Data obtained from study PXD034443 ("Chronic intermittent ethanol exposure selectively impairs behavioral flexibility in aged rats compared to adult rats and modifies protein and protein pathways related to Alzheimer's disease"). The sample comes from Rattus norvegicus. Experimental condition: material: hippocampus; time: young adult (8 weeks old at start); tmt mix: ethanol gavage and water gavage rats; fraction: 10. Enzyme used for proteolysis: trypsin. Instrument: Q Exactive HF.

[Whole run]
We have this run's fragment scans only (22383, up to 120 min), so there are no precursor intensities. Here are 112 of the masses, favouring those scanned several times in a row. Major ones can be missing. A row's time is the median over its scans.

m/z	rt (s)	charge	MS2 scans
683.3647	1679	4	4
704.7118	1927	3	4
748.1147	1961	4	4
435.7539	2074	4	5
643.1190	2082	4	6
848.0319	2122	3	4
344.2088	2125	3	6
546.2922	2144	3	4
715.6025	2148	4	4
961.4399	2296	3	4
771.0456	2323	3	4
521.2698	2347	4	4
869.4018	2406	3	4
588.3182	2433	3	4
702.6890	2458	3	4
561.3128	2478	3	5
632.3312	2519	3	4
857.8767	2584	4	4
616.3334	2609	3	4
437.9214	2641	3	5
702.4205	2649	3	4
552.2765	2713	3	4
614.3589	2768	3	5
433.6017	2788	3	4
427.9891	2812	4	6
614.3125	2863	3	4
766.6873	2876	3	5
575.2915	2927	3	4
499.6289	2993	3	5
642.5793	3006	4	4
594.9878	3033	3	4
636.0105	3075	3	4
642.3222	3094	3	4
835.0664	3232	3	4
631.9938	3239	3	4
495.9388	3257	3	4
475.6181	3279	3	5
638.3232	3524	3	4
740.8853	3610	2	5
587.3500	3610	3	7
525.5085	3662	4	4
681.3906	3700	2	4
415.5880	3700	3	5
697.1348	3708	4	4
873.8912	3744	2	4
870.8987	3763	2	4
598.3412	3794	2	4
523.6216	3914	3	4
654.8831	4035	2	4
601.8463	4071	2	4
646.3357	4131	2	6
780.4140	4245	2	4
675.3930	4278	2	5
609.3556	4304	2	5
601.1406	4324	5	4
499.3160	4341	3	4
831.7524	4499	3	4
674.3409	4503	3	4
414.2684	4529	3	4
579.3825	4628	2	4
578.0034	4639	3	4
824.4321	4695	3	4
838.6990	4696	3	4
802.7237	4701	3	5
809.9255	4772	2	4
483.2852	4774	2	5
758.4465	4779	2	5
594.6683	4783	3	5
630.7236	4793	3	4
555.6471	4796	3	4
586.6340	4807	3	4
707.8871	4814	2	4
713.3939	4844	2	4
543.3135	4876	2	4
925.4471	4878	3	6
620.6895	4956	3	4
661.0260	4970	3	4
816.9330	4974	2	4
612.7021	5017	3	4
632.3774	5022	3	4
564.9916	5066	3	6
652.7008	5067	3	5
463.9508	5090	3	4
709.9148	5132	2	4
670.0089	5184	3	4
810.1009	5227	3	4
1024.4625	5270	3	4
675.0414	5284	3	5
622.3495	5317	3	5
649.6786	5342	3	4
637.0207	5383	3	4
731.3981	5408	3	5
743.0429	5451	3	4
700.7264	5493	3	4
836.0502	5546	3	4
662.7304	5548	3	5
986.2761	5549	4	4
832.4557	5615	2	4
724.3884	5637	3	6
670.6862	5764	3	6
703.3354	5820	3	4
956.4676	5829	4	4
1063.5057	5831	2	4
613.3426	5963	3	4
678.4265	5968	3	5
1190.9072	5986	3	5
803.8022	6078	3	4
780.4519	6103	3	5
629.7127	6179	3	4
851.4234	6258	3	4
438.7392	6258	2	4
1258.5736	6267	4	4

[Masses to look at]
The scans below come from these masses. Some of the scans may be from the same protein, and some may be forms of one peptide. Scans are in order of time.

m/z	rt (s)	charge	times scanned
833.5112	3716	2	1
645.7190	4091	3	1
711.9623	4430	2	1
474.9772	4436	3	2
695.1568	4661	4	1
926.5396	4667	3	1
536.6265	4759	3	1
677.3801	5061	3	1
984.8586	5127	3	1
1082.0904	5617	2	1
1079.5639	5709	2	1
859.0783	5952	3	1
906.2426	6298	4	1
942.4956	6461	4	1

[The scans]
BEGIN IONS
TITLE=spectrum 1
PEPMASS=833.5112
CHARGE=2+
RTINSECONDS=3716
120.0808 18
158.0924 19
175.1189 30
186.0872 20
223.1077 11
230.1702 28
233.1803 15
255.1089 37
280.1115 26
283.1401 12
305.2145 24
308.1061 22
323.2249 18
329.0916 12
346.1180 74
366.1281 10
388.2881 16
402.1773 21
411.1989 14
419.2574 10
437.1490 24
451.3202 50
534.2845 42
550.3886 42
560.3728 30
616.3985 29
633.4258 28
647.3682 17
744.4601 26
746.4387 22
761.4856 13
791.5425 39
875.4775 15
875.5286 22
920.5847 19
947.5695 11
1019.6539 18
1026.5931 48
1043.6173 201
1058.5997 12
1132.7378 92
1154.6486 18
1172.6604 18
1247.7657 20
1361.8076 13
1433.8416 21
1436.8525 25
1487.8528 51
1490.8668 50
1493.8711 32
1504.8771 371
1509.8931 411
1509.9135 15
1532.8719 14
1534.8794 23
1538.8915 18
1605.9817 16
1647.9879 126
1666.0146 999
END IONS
Top hit: [+304.2071]-NDLVEALK[+304.2071]R (0.90)
From: F-actin-capping protein subunit beta (Capzb, Q5XI32)
What each peak is:
  175.1189 y1
  791.5425 y4
  920.5847 y5
  1019.6539 y6
  1132.7378 y7
  1247.7657 y8
  419.2574 b1
  534.2845 b2
  647.3682 b3
  746.4387 b4
  875.4775 b5
  158.0924 y1-NH3
  1666.0146 parent
  305.2145 cleaved tag

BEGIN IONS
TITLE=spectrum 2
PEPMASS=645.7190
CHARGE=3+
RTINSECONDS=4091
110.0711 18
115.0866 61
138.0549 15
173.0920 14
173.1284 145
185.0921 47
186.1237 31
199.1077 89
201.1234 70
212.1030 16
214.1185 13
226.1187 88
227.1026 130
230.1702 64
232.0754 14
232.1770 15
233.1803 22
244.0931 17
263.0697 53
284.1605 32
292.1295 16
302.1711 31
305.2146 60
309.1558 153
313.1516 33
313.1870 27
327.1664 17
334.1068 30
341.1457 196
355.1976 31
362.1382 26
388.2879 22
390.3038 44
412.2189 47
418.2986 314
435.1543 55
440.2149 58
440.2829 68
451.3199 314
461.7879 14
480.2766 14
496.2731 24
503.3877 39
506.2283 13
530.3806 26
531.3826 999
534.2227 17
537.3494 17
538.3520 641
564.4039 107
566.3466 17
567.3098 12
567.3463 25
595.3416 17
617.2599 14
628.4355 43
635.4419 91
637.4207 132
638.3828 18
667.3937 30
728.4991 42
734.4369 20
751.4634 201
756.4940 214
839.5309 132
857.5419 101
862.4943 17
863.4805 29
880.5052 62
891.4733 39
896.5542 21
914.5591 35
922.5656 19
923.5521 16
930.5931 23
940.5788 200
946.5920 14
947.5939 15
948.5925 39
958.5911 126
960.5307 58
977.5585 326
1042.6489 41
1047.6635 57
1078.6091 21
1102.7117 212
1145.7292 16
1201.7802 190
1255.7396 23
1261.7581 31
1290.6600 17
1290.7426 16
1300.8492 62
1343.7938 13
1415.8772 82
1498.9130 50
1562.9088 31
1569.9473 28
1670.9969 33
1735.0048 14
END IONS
Top hit: [+304.2071]-LLPQTTPENVSK[+304.2071] (0.99)
From: F-actin monooxygenase (Mical3, A0A8I6A4K7)
What each peak is:
  451.3199 y1
  538.3520 y2
  637.4207 y3
  751.4634 y4
  880.5052 y5
  977.5585 y6
  1078.6091 y7
  418.2986 b1
  531.3826 b2
  628.4355 b3
  756.4940 b4
  857.5419 b5
  958.5911 b6
  734.4369 y4-NH3
  862.4943 y5-H2O
  863.4805 y5-NH3
  960.5307 y6-NH3
  480.2766 y6-H2O²⁺
  839.5309 b5-H2O
  940.5788 b6-H2O
  390.3038 a1
  503.3877 a2
  728.4991 a4
  930.5931 a6
  186.1237 int. NV-CO
  199.1077 int. TP
  214.1185 int. NV
  226.1187 int. PQ
  227.1026 int. PE
  244.0931 int. EN
  309.1558 int. PQT-H2O
  327.1664 int. PQT
  341.1457 int. PEN
  440.2149 int. PENV
  305.2146 cleaved tag

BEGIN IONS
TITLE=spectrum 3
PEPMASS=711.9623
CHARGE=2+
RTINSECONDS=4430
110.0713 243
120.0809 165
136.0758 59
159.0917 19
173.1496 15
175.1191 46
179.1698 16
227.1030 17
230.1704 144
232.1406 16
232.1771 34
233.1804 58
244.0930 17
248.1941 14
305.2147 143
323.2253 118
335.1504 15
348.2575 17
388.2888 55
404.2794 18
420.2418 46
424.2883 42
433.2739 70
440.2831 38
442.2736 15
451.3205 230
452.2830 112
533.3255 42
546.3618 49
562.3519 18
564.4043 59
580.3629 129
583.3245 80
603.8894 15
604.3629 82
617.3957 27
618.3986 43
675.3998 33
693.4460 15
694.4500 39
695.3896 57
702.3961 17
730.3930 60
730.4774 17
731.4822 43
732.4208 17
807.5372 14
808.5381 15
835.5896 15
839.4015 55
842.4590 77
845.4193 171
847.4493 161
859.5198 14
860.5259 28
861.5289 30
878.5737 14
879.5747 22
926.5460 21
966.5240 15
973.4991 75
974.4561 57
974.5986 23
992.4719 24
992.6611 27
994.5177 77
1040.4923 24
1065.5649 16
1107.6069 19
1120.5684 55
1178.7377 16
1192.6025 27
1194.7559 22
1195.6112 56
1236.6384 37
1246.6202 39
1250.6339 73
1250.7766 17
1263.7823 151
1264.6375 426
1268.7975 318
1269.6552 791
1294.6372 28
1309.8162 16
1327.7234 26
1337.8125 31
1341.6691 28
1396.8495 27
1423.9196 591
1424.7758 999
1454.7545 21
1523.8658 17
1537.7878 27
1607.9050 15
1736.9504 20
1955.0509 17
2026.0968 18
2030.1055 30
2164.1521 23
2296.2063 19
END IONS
Top hit: [+304.2071]-QLAIELK[+304.2071] (0.75); [+304.2071]-IQAILEK[+304.2071] (0.15)
Different peptides fit this precursor.
From: Serine/threonine-protein kinase N1 (Pkn1, Q63433), if the peptide is right
What each peak is, assuming the first:
  451.3205 y1
  564.4043 y2
  693.4460 y3
  433.2739 b1
  546.3618 b2
  617.3957 b3
  730.4774 b4
  859.5198 b5
  305.2147 cleaved tag

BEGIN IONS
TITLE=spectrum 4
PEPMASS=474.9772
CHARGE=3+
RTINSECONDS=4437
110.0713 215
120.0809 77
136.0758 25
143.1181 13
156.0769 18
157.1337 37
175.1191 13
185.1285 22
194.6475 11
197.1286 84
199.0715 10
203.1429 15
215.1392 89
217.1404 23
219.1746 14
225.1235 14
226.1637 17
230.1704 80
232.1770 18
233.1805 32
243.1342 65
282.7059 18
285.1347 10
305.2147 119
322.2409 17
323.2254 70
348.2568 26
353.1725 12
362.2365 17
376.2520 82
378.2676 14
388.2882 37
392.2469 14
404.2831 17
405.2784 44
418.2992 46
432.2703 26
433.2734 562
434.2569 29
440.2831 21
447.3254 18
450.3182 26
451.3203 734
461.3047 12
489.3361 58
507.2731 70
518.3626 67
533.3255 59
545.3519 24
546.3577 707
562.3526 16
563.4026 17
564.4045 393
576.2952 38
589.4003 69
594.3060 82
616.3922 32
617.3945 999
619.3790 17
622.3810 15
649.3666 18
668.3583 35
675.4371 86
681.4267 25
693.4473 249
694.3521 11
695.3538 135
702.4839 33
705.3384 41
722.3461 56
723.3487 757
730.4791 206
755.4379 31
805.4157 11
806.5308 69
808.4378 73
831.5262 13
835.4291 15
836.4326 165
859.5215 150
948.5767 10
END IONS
Top hit: [+304.2071]-QLAIELK[+304.2071] (0.99)
From: Serine/threonine-protein kinase N1 (Pkn1, Q63433)
What each peak is:
  451.3203 y1
  226.1637 y1²⁺
  564.4045 y2
  282.7059 y2²⁺
  693.4473 y3
  806.5308 y4
  433.2734 b1
  546.3577 b2
  617.3945 b3
  730.4791 b4
  859.5215 b5
  675.4371 y3-H2O
  405.2784 a1
  518.3626 a2
  589.4003 a3
  702.4839 a4
  831.5262 a5
  157.1337 int. LA-CO
  185.1285 int. LA
  215.1392 int. IE-CO
  225.1235 int. IE-H2O
  243.1342 int. IE
  305.2147 cleaved tag

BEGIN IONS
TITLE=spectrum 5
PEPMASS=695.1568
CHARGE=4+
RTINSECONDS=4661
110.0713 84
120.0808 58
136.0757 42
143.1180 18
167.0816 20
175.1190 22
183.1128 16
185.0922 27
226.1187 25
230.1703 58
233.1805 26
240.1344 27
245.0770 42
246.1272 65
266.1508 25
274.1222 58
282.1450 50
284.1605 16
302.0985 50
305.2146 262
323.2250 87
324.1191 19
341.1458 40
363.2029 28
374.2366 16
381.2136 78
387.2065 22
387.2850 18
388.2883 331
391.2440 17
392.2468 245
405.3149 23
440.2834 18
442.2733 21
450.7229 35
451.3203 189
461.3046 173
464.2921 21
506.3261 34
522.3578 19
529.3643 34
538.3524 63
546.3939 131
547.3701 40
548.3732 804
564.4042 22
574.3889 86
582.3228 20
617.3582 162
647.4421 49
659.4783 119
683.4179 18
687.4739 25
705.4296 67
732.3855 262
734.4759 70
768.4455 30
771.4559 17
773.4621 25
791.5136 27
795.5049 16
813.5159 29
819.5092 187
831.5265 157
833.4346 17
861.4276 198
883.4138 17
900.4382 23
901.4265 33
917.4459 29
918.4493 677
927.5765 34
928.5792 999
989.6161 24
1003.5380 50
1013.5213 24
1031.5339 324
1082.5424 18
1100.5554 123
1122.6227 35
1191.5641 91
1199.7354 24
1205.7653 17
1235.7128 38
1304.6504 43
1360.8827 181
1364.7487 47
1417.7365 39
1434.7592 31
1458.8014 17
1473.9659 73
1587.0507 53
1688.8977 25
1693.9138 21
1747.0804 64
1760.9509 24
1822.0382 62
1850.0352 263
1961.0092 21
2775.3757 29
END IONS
Top hit: [+304.2071]-SPQDEGLC[+57.0215]LLK[+304.2071]PPSVPK[+304.2071] (0.99)
From: F-actin monooxygenase (Mical3, A0A8I6A4K7)
What each peak is:
  451.3203 y1
  548.3732 y2
  647.4421 y3
  734.4759 y4
  831.5265 y5
  928.5792 y6
  1360.8827 y7
  1473.9659 y8
  1587.0507 y9
  1747.0804 y10
  392.2468 b1
  617.3582 b3
  732.3855 b4
  861.4276 b5
  918.4493 b6
  1031.5339 b7
  1191.5641 b8
  1304.6504 b9
  1417.7365 b10
  1850.0352 b11
  813.5159 y5-H2O
  900.4382 b6-H2O
  901.4265 b6-NH3
  1013.5213 b7-H2O
  461.3046 a2
  833.4346 a5
  1003.5380 a7
  1822.0382 a11
  167.0816 int. PS-H2O
  185.0922 int. PS
  226.1187 int. PQ
  245.0770 int. DE
  246.1272 int. LC[+57.0215]-CO
  266.1508 int. PSV-H2O
  274.1222 int. LC[+57.0215]
  282.1450 int. PPS
  284.1605 int. PSV
  302.0985 int. DEG
  341.1458 int. PQD
  381.2136 int. PPSV
  387.2065 int. LC[+57.0215]L
  546.3939 int. LK[+304.2071]
  659.4783 int. LLK[+304.2071]
  819.5092 int. C[+57.0215]LLK[+304.2071]
  305.2146 cleaved tag

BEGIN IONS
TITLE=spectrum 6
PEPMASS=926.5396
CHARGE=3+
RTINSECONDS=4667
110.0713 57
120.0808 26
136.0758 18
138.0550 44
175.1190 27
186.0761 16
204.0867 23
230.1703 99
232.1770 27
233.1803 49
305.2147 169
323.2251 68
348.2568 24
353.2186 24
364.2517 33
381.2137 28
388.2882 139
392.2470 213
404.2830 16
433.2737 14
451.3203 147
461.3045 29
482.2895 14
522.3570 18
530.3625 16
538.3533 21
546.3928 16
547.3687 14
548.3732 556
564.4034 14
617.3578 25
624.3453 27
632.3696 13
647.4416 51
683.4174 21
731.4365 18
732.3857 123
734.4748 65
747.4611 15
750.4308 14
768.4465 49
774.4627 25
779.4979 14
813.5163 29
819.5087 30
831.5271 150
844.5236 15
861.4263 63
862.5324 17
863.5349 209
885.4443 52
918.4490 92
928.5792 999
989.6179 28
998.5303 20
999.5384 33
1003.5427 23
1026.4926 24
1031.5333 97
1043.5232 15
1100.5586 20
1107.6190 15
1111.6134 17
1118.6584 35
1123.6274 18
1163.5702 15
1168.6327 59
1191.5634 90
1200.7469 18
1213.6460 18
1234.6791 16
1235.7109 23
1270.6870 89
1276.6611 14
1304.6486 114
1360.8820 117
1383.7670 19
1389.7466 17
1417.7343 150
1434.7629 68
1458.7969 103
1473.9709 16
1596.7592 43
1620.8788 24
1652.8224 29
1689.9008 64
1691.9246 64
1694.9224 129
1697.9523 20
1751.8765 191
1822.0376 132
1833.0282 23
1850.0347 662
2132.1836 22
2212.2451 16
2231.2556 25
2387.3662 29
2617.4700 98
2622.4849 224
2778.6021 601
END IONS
Same neutral mass as scan 5, in a different charge state and at about the same time. Recurring here: that scan's y1, y2, y3, y4, y5, y6, y7 and y8.
Top hit: [+304.2071]-SPQDEGLC[+57.0215]LLK[+304.2071]PPSVPK[+304.2071] (0.99)
From: F-actin monooxygenase (Mical3, A0A8I6A4K7)
What each peak is:
  451.3203 y1
  548.3732 y2
  647.4416 y3
  734.4748 y4
  831.5271 y5
  928.5792 y6
  1360.8820 y7
  1473.9709 y8
  392.2470 b1
  617.3578 b3
  732.3857 b4
  861.4263 b5
  918.4490 b6
  1031.5333 b7
  1191.5634 b8
  1304.6486 b9
  1417.7343 b10
  1850.0347 b11
  530.3625 y2-H2O
  813.5163 y5-H2O
  2212.2451 b15-H2O
  364.2517 a1
  461.3045 a2
  1003.5427 a7
  1163.5702 a8
  1276.6611 a9
  1389.7466 a10
  1822.0376 a11
  381.2137 int. PPSV
  546.3928 int. LK[+304.2071]
  819.5087 int. C[+57.0215]LLK[+304.2071]
  305.2147 cleaved tag

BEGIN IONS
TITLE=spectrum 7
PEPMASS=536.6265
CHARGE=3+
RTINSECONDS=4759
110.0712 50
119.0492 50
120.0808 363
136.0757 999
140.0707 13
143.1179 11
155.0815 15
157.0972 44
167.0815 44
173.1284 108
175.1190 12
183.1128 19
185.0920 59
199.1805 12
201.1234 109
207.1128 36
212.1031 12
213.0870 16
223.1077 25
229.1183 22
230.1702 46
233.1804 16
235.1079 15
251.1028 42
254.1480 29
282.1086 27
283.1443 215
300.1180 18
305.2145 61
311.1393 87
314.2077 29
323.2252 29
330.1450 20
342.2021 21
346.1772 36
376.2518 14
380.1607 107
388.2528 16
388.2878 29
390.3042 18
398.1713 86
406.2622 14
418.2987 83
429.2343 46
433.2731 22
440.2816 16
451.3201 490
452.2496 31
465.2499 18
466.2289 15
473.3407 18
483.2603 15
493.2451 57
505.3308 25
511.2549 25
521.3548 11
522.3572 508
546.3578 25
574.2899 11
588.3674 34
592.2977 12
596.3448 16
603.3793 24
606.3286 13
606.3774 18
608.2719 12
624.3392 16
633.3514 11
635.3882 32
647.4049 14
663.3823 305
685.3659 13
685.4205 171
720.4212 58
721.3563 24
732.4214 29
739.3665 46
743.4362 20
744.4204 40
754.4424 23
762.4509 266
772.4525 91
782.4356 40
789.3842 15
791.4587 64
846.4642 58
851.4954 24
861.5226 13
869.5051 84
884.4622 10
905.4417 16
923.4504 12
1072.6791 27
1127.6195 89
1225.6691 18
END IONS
Top hit: FYSLLDPSYAK[+304.2071] (0.99)
From: Dolichyl-diphosphooligosaccharide--protein glycosyltransferase subunit STT3A (Stt3a, A0A8I6AND0)
What each peak is:
  451.3201 y1
  522.3572 y2
  685.4205 y3
  772.4525 y4
  869.5051 y5
  311.1393 b2
  398.1713 b3
  511.2549 b4
  624.3392 b5
  739.3665 b6
  923.4504 b8
  505.3308 y2-NH3
  754.4424 y4-H2O
  851.4954 y5-H2O
  380.1607 b3-H2O
  493.2451 b4-H2O
  606.3286 b5-H2O
  721.3563 b6-H2O
  905.4417 b8-H2O
  283.1443 a2
  483.2603 a4
  596.3448 a5
  157.0972 int. PS-CO
  167.0815 int. PS-H2O
  173.1284 int. SL-CO
  183.1128 int. SL-H2O
  185.0920 int. PS
  201.1234 int. SL
  207.1128 int. YA-CO
  213.0870 int. DP
  223.1077 int. YS-CO
  229.1183 int. LD
  235.1079 int. YA
  251.1028 int. YS
  282.1086 int. DPS-H2O
  300.1180 int. DPS
  314.2077 int. SLL
  342.2021 int. LLD
  429.2343 int. SLLD
  120.0808 immonium F
  136.0757 immonium Y
  305.2145 cleaved tag

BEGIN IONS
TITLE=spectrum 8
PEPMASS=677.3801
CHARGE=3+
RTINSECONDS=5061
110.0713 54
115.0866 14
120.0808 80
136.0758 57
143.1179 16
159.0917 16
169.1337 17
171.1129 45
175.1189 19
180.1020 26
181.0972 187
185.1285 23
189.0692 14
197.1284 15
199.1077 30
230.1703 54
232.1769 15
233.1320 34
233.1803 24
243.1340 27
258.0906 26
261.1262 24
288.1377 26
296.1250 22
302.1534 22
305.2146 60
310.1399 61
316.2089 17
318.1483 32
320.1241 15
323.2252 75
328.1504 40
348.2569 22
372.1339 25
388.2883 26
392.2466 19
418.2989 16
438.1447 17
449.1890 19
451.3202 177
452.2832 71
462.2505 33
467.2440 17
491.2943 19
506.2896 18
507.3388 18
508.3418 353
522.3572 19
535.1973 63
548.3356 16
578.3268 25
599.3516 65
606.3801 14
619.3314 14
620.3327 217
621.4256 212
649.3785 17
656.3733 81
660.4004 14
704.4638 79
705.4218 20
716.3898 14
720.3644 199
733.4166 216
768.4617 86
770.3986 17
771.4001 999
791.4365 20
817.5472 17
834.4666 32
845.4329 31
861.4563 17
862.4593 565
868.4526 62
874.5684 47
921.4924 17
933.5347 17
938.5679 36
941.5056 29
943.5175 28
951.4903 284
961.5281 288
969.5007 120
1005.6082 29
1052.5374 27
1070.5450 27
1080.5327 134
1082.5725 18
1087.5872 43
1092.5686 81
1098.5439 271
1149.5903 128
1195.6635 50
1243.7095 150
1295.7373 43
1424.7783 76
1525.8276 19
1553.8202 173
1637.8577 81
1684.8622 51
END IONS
Top hit: [+304.2071]-SGGNLEVMGLM[+15.9949]LGK[+304.2071] (0.99)
From: COP9 signalosome complex subunit 5 (Cops5, F7EUU4)
What each peak is:
  451.3202 y1
  508.3418 y2
  621.4256 y3
  768.4617 y4
  938.5679 y6
  791.4365 y12²⁺
  392.2466 b1
  506.2896 b3
  620.3327 b4
  733.4166 b5
  862.4593 b6
  961.5281 b7
  1092.5686 b8
  1149.5903 b9
  704.4638 y4-CH4SO
  817.5472 y5-CH4SO
  874.5684 y6-CH4SO
  1005.6082 y7-CH4SO
  716.3898 b5-NH3
  845.4329 b6-NH3
  943.5175 b7-H2O
  705.4218 a5
  834.4666 a6
  933.5347 a7
  288.1377 int. VMG
  302.1534 int. MGL
  318.1483 int. GLM[+15.9949]
  449.1890 int. MGLM[+15.9949]
  305.2146 cleaved tag

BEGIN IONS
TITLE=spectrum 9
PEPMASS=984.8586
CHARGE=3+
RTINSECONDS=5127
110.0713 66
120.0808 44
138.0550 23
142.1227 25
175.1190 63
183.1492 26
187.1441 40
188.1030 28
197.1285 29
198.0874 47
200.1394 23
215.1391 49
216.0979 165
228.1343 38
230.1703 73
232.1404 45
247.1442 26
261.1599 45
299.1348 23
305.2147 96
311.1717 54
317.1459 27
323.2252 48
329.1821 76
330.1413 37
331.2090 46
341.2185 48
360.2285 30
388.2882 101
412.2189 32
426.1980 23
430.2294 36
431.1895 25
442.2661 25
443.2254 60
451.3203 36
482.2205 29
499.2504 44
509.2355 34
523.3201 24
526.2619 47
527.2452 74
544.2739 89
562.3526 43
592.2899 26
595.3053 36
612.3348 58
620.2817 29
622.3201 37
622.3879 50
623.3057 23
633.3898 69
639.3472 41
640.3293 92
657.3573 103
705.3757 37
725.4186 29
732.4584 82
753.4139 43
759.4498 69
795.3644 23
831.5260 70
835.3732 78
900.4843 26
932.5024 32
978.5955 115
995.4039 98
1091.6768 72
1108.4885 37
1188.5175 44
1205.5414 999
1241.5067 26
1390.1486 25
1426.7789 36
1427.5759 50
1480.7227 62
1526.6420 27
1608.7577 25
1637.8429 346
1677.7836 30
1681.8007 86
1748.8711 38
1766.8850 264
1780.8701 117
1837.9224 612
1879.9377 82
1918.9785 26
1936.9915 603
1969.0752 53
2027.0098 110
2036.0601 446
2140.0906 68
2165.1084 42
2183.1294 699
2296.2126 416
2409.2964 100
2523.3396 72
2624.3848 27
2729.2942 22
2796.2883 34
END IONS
Top hit: LTNTNLLFVVAEK[+304.2071]PLC[+57.0215]SQC[+57.0215]EVGR (0.99)
From: Voltage-dependent calcium channel subunit alpha-2/delta-2 (Cacna2d2, Q8CFG6)
What each peak is:
  175.1190 y1
  232.1404 y2
  331.2090 y3
  620.2817 y5
  835.3732 y7
  995.4039 y8
  1108.4885 y9
  1205.5414 y10
  1637.8429 y11
  1766.8850 y12
  1837.9224 y13
  1936.9915 y14
  2036.0601 y15
  2183.1294 y16
  2296.2126 y17
  2409.2964 y18
  2523.3396 y19
  2624.3848 y20
  215.1391 b2
  329.1821 b3
  430.2294 b4
  544.2739 b5
  657.3573 b6
  443.2254 y4-NH3
  1188.5175 y10-NH3
  1748.8711 y12-H2O
  1918.9785 y14-H2O
  2165.1084 y16-H2O
  197.1285 b2-H2O
  311.1717 b3-H2O
  412.2189 b4-H2O
  526.2619 b5-H2O
  527.2452 b5-NH3
  639.3472 b6-H2O
  640.3293 b6-NH3
  753.4139 b7-NH3
  900.4843 b8-NH3
  187.1441 a2
  188.1030 int. TN-CO
  198.0874 int. TN-H2O
  200.1394 int. NL-CO
  216.0979 int. TN
  228.1343 int. NL
  247.1442 int. FV
  261.1599 int. LF
  299.1348 int. TNT-H2O
  317.1459 int. TNT
  330.1413 int. NTN
  341.2185 int. NLL
  360.2285 int. LFV
  431.1895 int. TNTN
  442.2661 int. TNLL
  562.3526 int. EK[+304.2071]
  633.3898 int. AEK[+304.2071]
  732.4584 int. VAEK[+304.2071]
  120.0808 immonium F
  305.2147 cleaved tag

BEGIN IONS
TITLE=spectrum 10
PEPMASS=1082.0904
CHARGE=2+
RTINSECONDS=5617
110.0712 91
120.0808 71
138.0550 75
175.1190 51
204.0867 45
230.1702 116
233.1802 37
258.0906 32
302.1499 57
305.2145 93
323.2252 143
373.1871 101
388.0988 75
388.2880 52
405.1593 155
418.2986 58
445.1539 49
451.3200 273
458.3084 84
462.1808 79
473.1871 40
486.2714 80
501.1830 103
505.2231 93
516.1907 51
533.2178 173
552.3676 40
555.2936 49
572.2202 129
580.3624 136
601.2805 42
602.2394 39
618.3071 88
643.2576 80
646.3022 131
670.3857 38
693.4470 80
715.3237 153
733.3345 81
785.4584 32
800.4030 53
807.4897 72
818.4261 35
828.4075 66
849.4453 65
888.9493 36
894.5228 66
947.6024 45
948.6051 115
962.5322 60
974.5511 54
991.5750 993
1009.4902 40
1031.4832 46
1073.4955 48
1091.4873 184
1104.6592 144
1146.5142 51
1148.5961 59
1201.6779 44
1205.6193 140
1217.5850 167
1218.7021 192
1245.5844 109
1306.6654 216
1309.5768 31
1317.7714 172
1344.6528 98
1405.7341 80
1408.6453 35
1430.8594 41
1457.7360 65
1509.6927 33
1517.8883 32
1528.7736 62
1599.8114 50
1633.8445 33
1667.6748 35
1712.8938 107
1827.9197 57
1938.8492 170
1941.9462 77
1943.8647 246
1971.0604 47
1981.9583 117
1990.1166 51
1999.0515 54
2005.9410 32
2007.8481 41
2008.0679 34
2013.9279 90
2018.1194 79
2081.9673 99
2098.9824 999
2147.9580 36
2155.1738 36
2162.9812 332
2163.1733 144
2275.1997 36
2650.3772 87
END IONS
Top hit: C[+57.0215]PFGALSIVNLPSNLEK[+304.2071] (0.99)
From: ATP-binding cassette sub-family E member 1 (Abce1, A6IYH8)
What each peak is:
  451.3200 y1
  580.3624 y2
  693.4470 y3
  807.4897 y4
  894.5228 y5
  991.5750 y6
  1104.6592 y7
  1218.7021 y8
  1317.7714 y9
  1430.8594 y10
  1517.8883 y11
  258.0906 b2
  405.1593 b3
  462.1808 b4
  533.2178 b5
  646.3022 b6
  733.3345 b7
  974.5511 y6-NH3
  1201.6779 y8-NH3
  715.3237 b7-H2O
  828.4075 b8-H2O
  505.2231 a5
  618.3071 a6
  2163.1733 parent
  302.1499 int. PFG
  373.1871 int. PFGA
  486.2714 int. PFGAL
  120.0808 immonium F
  305.2145 cleaved tag

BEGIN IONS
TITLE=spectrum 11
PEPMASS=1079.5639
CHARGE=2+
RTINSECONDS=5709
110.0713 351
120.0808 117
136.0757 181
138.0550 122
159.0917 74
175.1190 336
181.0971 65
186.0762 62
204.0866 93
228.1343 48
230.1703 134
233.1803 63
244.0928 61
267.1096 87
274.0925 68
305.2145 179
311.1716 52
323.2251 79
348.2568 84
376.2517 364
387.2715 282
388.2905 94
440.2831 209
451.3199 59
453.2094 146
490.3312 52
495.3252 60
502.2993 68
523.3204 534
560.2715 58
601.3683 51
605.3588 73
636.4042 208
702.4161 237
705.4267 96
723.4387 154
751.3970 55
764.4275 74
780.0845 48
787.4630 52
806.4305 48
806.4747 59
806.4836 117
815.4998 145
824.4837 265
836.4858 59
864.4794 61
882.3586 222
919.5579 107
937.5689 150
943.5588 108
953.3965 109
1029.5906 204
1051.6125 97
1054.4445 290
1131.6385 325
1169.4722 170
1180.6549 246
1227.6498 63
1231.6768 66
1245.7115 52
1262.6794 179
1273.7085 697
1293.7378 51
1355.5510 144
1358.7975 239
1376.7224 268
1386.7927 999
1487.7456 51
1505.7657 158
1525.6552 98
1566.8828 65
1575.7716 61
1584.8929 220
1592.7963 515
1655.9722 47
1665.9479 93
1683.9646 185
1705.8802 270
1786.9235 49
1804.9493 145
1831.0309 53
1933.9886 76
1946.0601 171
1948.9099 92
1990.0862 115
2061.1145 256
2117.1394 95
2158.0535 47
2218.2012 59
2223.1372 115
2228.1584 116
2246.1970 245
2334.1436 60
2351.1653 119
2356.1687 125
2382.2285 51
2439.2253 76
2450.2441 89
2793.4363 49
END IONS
Top hit: no peptide assigned

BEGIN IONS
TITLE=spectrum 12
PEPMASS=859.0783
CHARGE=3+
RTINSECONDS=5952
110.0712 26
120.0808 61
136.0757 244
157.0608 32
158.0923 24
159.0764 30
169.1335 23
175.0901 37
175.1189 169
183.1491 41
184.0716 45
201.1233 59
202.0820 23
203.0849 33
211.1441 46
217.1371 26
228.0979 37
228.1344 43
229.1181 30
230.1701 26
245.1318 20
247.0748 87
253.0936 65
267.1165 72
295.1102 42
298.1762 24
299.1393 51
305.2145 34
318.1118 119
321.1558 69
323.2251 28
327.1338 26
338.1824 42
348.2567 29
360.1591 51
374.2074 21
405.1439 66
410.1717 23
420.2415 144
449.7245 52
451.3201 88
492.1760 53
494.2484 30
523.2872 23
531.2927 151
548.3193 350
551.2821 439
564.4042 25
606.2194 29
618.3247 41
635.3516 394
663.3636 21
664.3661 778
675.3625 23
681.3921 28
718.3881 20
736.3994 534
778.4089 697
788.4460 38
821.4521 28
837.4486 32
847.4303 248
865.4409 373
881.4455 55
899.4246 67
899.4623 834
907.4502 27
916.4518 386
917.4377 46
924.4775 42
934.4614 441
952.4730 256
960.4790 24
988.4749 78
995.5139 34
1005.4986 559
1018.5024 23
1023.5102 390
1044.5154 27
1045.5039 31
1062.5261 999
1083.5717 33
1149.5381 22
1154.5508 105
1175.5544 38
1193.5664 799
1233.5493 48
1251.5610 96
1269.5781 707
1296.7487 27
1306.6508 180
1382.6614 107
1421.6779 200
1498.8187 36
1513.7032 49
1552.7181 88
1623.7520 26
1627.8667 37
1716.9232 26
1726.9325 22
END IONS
Top hit: [+304.2071]-DMLNSSAMDIMYYTSPLYR (0.99)
From: DDHD domain containing 1 (Ddhd1, A0A8I5ZSB2)
What each peak is:
  175.1189 y1
  338.1824 y2
  548.3193 y4
  635.3516 y5
  736.3994 y6
  899.4623 y7
  1062.5261 y8
  1193.5664 y9
  1306.6508 y10
  1421.6779 y11
  1552.7181 y12
  1623.7520 y13
  420.2415 b1
  551.2821 b2
  664.3661 b3
  778.4089 b4
  865.4409 b5
  952.4730 b6
  1023.5102 b7
  1154.5508 b8
  1269.5781 b9
  1382.6614 b10
  1513.7032 b11
  158.0923 y1-NH3
  321.1558 y2-NH3
  531.2927 y4-NH3
  618.3247 y5-NH3
  718.3881 y6-H2O
  881.4455 y7-H2O
  1044.5154 y8-H2O
  1045.5039 y8-NH3
  1175.5544 y9-H2O
  847.4303 b5-H2O
  934.4614 b6-H2O
  1005.4986 b7-H2O
  1251.5610 b9-H2O
  523.2872 a2
  837.4486 a5
  924.4775 a6
  995.5139 a7
  159.0764 int. SA
  175.0901 int. AM-CO
  183.1491 int. PL-CO
  184.0716 int. NS-H2O
  201.1233 int. DI-CO
  202.0820 int. NS
  203.0849 int. AM
  211.1441 int. PL
  217.1371 int. ML-CO
  228.1344 int. LN
  229.1181 int. DI
  245.1318 int. ML
  247.0748 int. MD
  267.1165 int. MY-CO
  295.1102 int. MY
  298.1762 int. SPL
  299.1393 int. YY-CO
  318.1118 int. AMD
  327.1338 int. YY
  360.1591 int. MDI
  374.2074 int. PLY
  405.1439 int. SAMD
  136.0757 immonium Y
  305.2145 cleaved tag

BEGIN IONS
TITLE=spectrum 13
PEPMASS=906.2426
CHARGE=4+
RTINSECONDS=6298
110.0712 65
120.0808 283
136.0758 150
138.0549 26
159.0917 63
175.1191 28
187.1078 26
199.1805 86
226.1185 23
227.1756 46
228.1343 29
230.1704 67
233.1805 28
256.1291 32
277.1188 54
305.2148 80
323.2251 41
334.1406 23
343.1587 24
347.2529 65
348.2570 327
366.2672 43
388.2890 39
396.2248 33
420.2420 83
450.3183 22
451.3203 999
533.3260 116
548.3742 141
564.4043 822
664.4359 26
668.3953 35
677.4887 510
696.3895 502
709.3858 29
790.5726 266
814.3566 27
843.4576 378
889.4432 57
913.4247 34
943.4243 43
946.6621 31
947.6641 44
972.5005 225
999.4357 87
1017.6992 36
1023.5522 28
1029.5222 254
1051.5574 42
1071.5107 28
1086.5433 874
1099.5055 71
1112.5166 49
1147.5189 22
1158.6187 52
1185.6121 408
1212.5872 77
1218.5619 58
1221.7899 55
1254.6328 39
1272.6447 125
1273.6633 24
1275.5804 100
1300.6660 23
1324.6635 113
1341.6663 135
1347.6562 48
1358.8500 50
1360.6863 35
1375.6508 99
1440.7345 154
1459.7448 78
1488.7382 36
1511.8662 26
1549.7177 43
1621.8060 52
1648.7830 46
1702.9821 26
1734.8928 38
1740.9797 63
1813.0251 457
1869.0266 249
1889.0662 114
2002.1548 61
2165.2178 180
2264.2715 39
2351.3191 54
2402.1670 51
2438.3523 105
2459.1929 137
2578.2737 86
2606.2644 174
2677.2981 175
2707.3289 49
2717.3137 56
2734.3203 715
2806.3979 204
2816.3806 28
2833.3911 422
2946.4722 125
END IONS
Top hit: [+304.2071]-DLYFEGGVSSVYLWDLDHGFAGVILIK[+304.2071] (0.99)
From: F-actin-capping protein subunit beta (Capzb, Q5XI32)
What each peak is:
  451.3203 y1
  564.4043 y2
  677.4887 y3
  790.5726 y4
  946.6621 y6
  1017.6992 y7
  1221.7899 y9
  1358.8500 y10
  420.2420 b1
  533.3260 b2
  696.3895 b3
  843.4576 b4
  972.5005 b5
  1029.5222 b6
  1086.5433 b7
  1185.6121 b8
  1272.6447 b9
  1621.8060 b12
  1734.8928 b13
  1254.6328 b9-H2O
  1341.6663 b10-H2O
  1440.7345 b11-H2O
  668.3953 a3
  187.1078 int. VS
  199.1805 int. IL-CO
  227.1756 int. IL
  228.1343 int. AGV
  277.1188 int. FE
  334.1406 int. FEG
  343.1587 int. EGGV
  110.0712 immonium H
  120.0808 immonium F
  136.0758 immonium Y
  159.0917 immonium W
  305.2148 cleaved tag

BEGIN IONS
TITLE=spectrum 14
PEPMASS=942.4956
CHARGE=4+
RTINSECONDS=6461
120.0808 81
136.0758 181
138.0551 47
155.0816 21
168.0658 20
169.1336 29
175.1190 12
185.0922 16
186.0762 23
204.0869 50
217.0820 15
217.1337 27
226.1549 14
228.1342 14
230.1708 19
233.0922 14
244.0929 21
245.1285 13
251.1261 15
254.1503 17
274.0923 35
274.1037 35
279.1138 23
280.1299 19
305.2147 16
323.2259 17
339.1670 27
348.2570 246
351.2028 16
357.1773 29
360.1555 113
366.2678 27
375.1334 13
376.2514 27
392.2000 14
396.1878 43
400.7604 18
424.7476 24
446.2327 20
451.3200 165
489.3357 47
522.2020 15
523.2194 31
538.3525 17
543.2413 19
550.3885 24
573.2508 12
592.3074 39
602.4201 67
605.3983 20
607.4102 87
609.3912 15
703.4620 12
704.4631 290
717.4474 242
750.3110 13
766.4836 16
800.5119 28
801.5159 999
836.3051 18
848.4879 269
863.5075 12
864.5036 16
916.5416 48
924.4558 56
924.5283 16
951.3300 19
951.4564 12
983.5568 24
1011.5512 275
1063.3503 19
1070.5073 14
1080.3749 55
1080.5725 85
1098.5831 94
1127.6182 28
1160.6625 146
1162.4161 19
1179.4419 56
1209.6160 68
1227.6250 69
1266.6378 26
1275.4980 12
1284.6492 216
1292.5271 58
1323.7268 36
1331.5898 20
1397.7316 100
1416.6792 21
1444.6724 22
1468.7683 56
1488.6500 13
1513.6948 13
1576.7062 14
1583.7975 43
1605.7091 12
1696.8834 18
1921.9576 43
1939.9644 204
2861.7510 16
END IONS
Top hit: [+304.2071]-ALIDMYSEGLADLNEMFILYPFDPPGVK[+304.2071] (0.99)
From: Glutathione S-transferase A6 (Gsta6, Q6AXY0)
What each peak is:
  451.3200 y1
  550.3885 y2
  607.4102 y3
  704.4631 y4
  801.5159 y5
  916.5416 y6
  1160.6625 y8
  1323.7268 y9
  376.2514 b1
  489.3357 b2
  602.4201 b3
  717.4474 b4
  848.4879 b5
  1011.5512 b6
  1098.5831 b7
  1227.6250 b8
  1284.6492 b9
  1397.7316 b10
  1468.7683 b11
  1583.7975 b12
  1696.8834 b13
  1939.9644 b15
  1080.5725 b7-H2O
  1209.6160 b8-H2O
  1266.6378 b9-H2O
  1921.9576 b15-H2O
  348.2570 a1
  983.5568 a6
  155.0816 int. PG
  217.0820 int. SE
  217.1337 int. PF-CO
  228.1342 int. LN
  244.0929 int. NE
  245.1285 int. PF
  254.1503 int. PGV
  274.1037 int. SEG
  279.1138 int. MF
  339.1670 int. LNE-H2O
  351.2028 int. PPGV
  357.1773 int. LNE
  360.1555 int. PFD
  375.1334 int. NEM
  392.2000 int. MFI
  522.2020 int. NEMF
  523.2194 int. IDMY
  120.0808 immonium F
  136.0758 immonium Y
  305.2147 cleaved tag

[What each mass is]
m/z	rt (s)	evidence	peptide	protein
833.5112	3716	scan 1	[+304.2071]-NDLVEALK[+304.2071]R	Capzb
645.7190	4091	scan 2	[+304.2071]-LLPQTTPENVSK[+304.2071]	Mical3
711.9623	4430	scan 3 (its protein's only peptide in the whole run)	[+304.2071]-QLAIELK[+304.2071] (uncertain)	Pkn1, if the peptide is right (rests on one peptide)
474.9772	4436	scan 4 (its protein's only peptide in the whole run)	[+304.2071]-QLAIELK[+304.2071]	Pkn1 (rests on one peptide)
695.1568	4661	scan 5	[+304.2071]-SPQDEGLC[+57.0215]LLK[+304.2071]PPSVPK[+304.2071]	Mical3
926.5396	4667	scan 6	[+304.2071]-SPQDEGLC[+57.0215]LLK[+304.2071]PPSVPK[+304.2071]	Mical3
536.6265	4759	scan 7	FYSLLDPSYAK[+304.2071]	Stt3a
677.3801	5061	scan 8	[+304.2071]-SGGNLEVMGLM[+15.9949]LGK[+304.2071]	Cops5
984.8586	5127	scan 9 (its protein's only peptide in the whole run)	LTNTNLLFVVAEK[+304.2071]PLC[+57.0215]SQC[+57.0215]EVGR	Cacna2d2 (rests on one peptide)
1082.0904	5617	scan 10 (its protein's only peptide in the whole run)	C[+57.0215]PFGALSIVNLPSNLEK[+304.2071]	Abce1 (rests on one peptide)
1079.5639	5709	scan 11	unassigned	-
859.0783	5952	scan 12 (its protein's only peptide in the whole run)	[+304.2071]-DMLNSSAMDIMYYTSPLYR	Ddhd1 (rests on one peptide)
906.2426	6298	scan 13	[+304.2071]-DLYFEGGVSSVYLWDLDHGFAGVILIK[+304.2071]	Capzb
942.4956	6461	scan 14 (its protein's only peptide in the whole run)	[+304.2071]-ALIDMYSEGLADLNEMFILYPFDPPGVK[+304.2071]	Gsta6 (rests on one peptide)

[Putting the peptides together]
- Scans 1 and 13: 2 peptides of F-actin-capping protein subunit beta (Capzb, Q5XI32). These scans cover residues 109-135 and 260-268 of its 272 residues.
- Scans 2, 5 and 6: 2 peptides of F-actin monooxygenase (Mical3, A0A8I6A4K7). These scans cover residues 447-458 and 1575-1591 of its 2200 residues.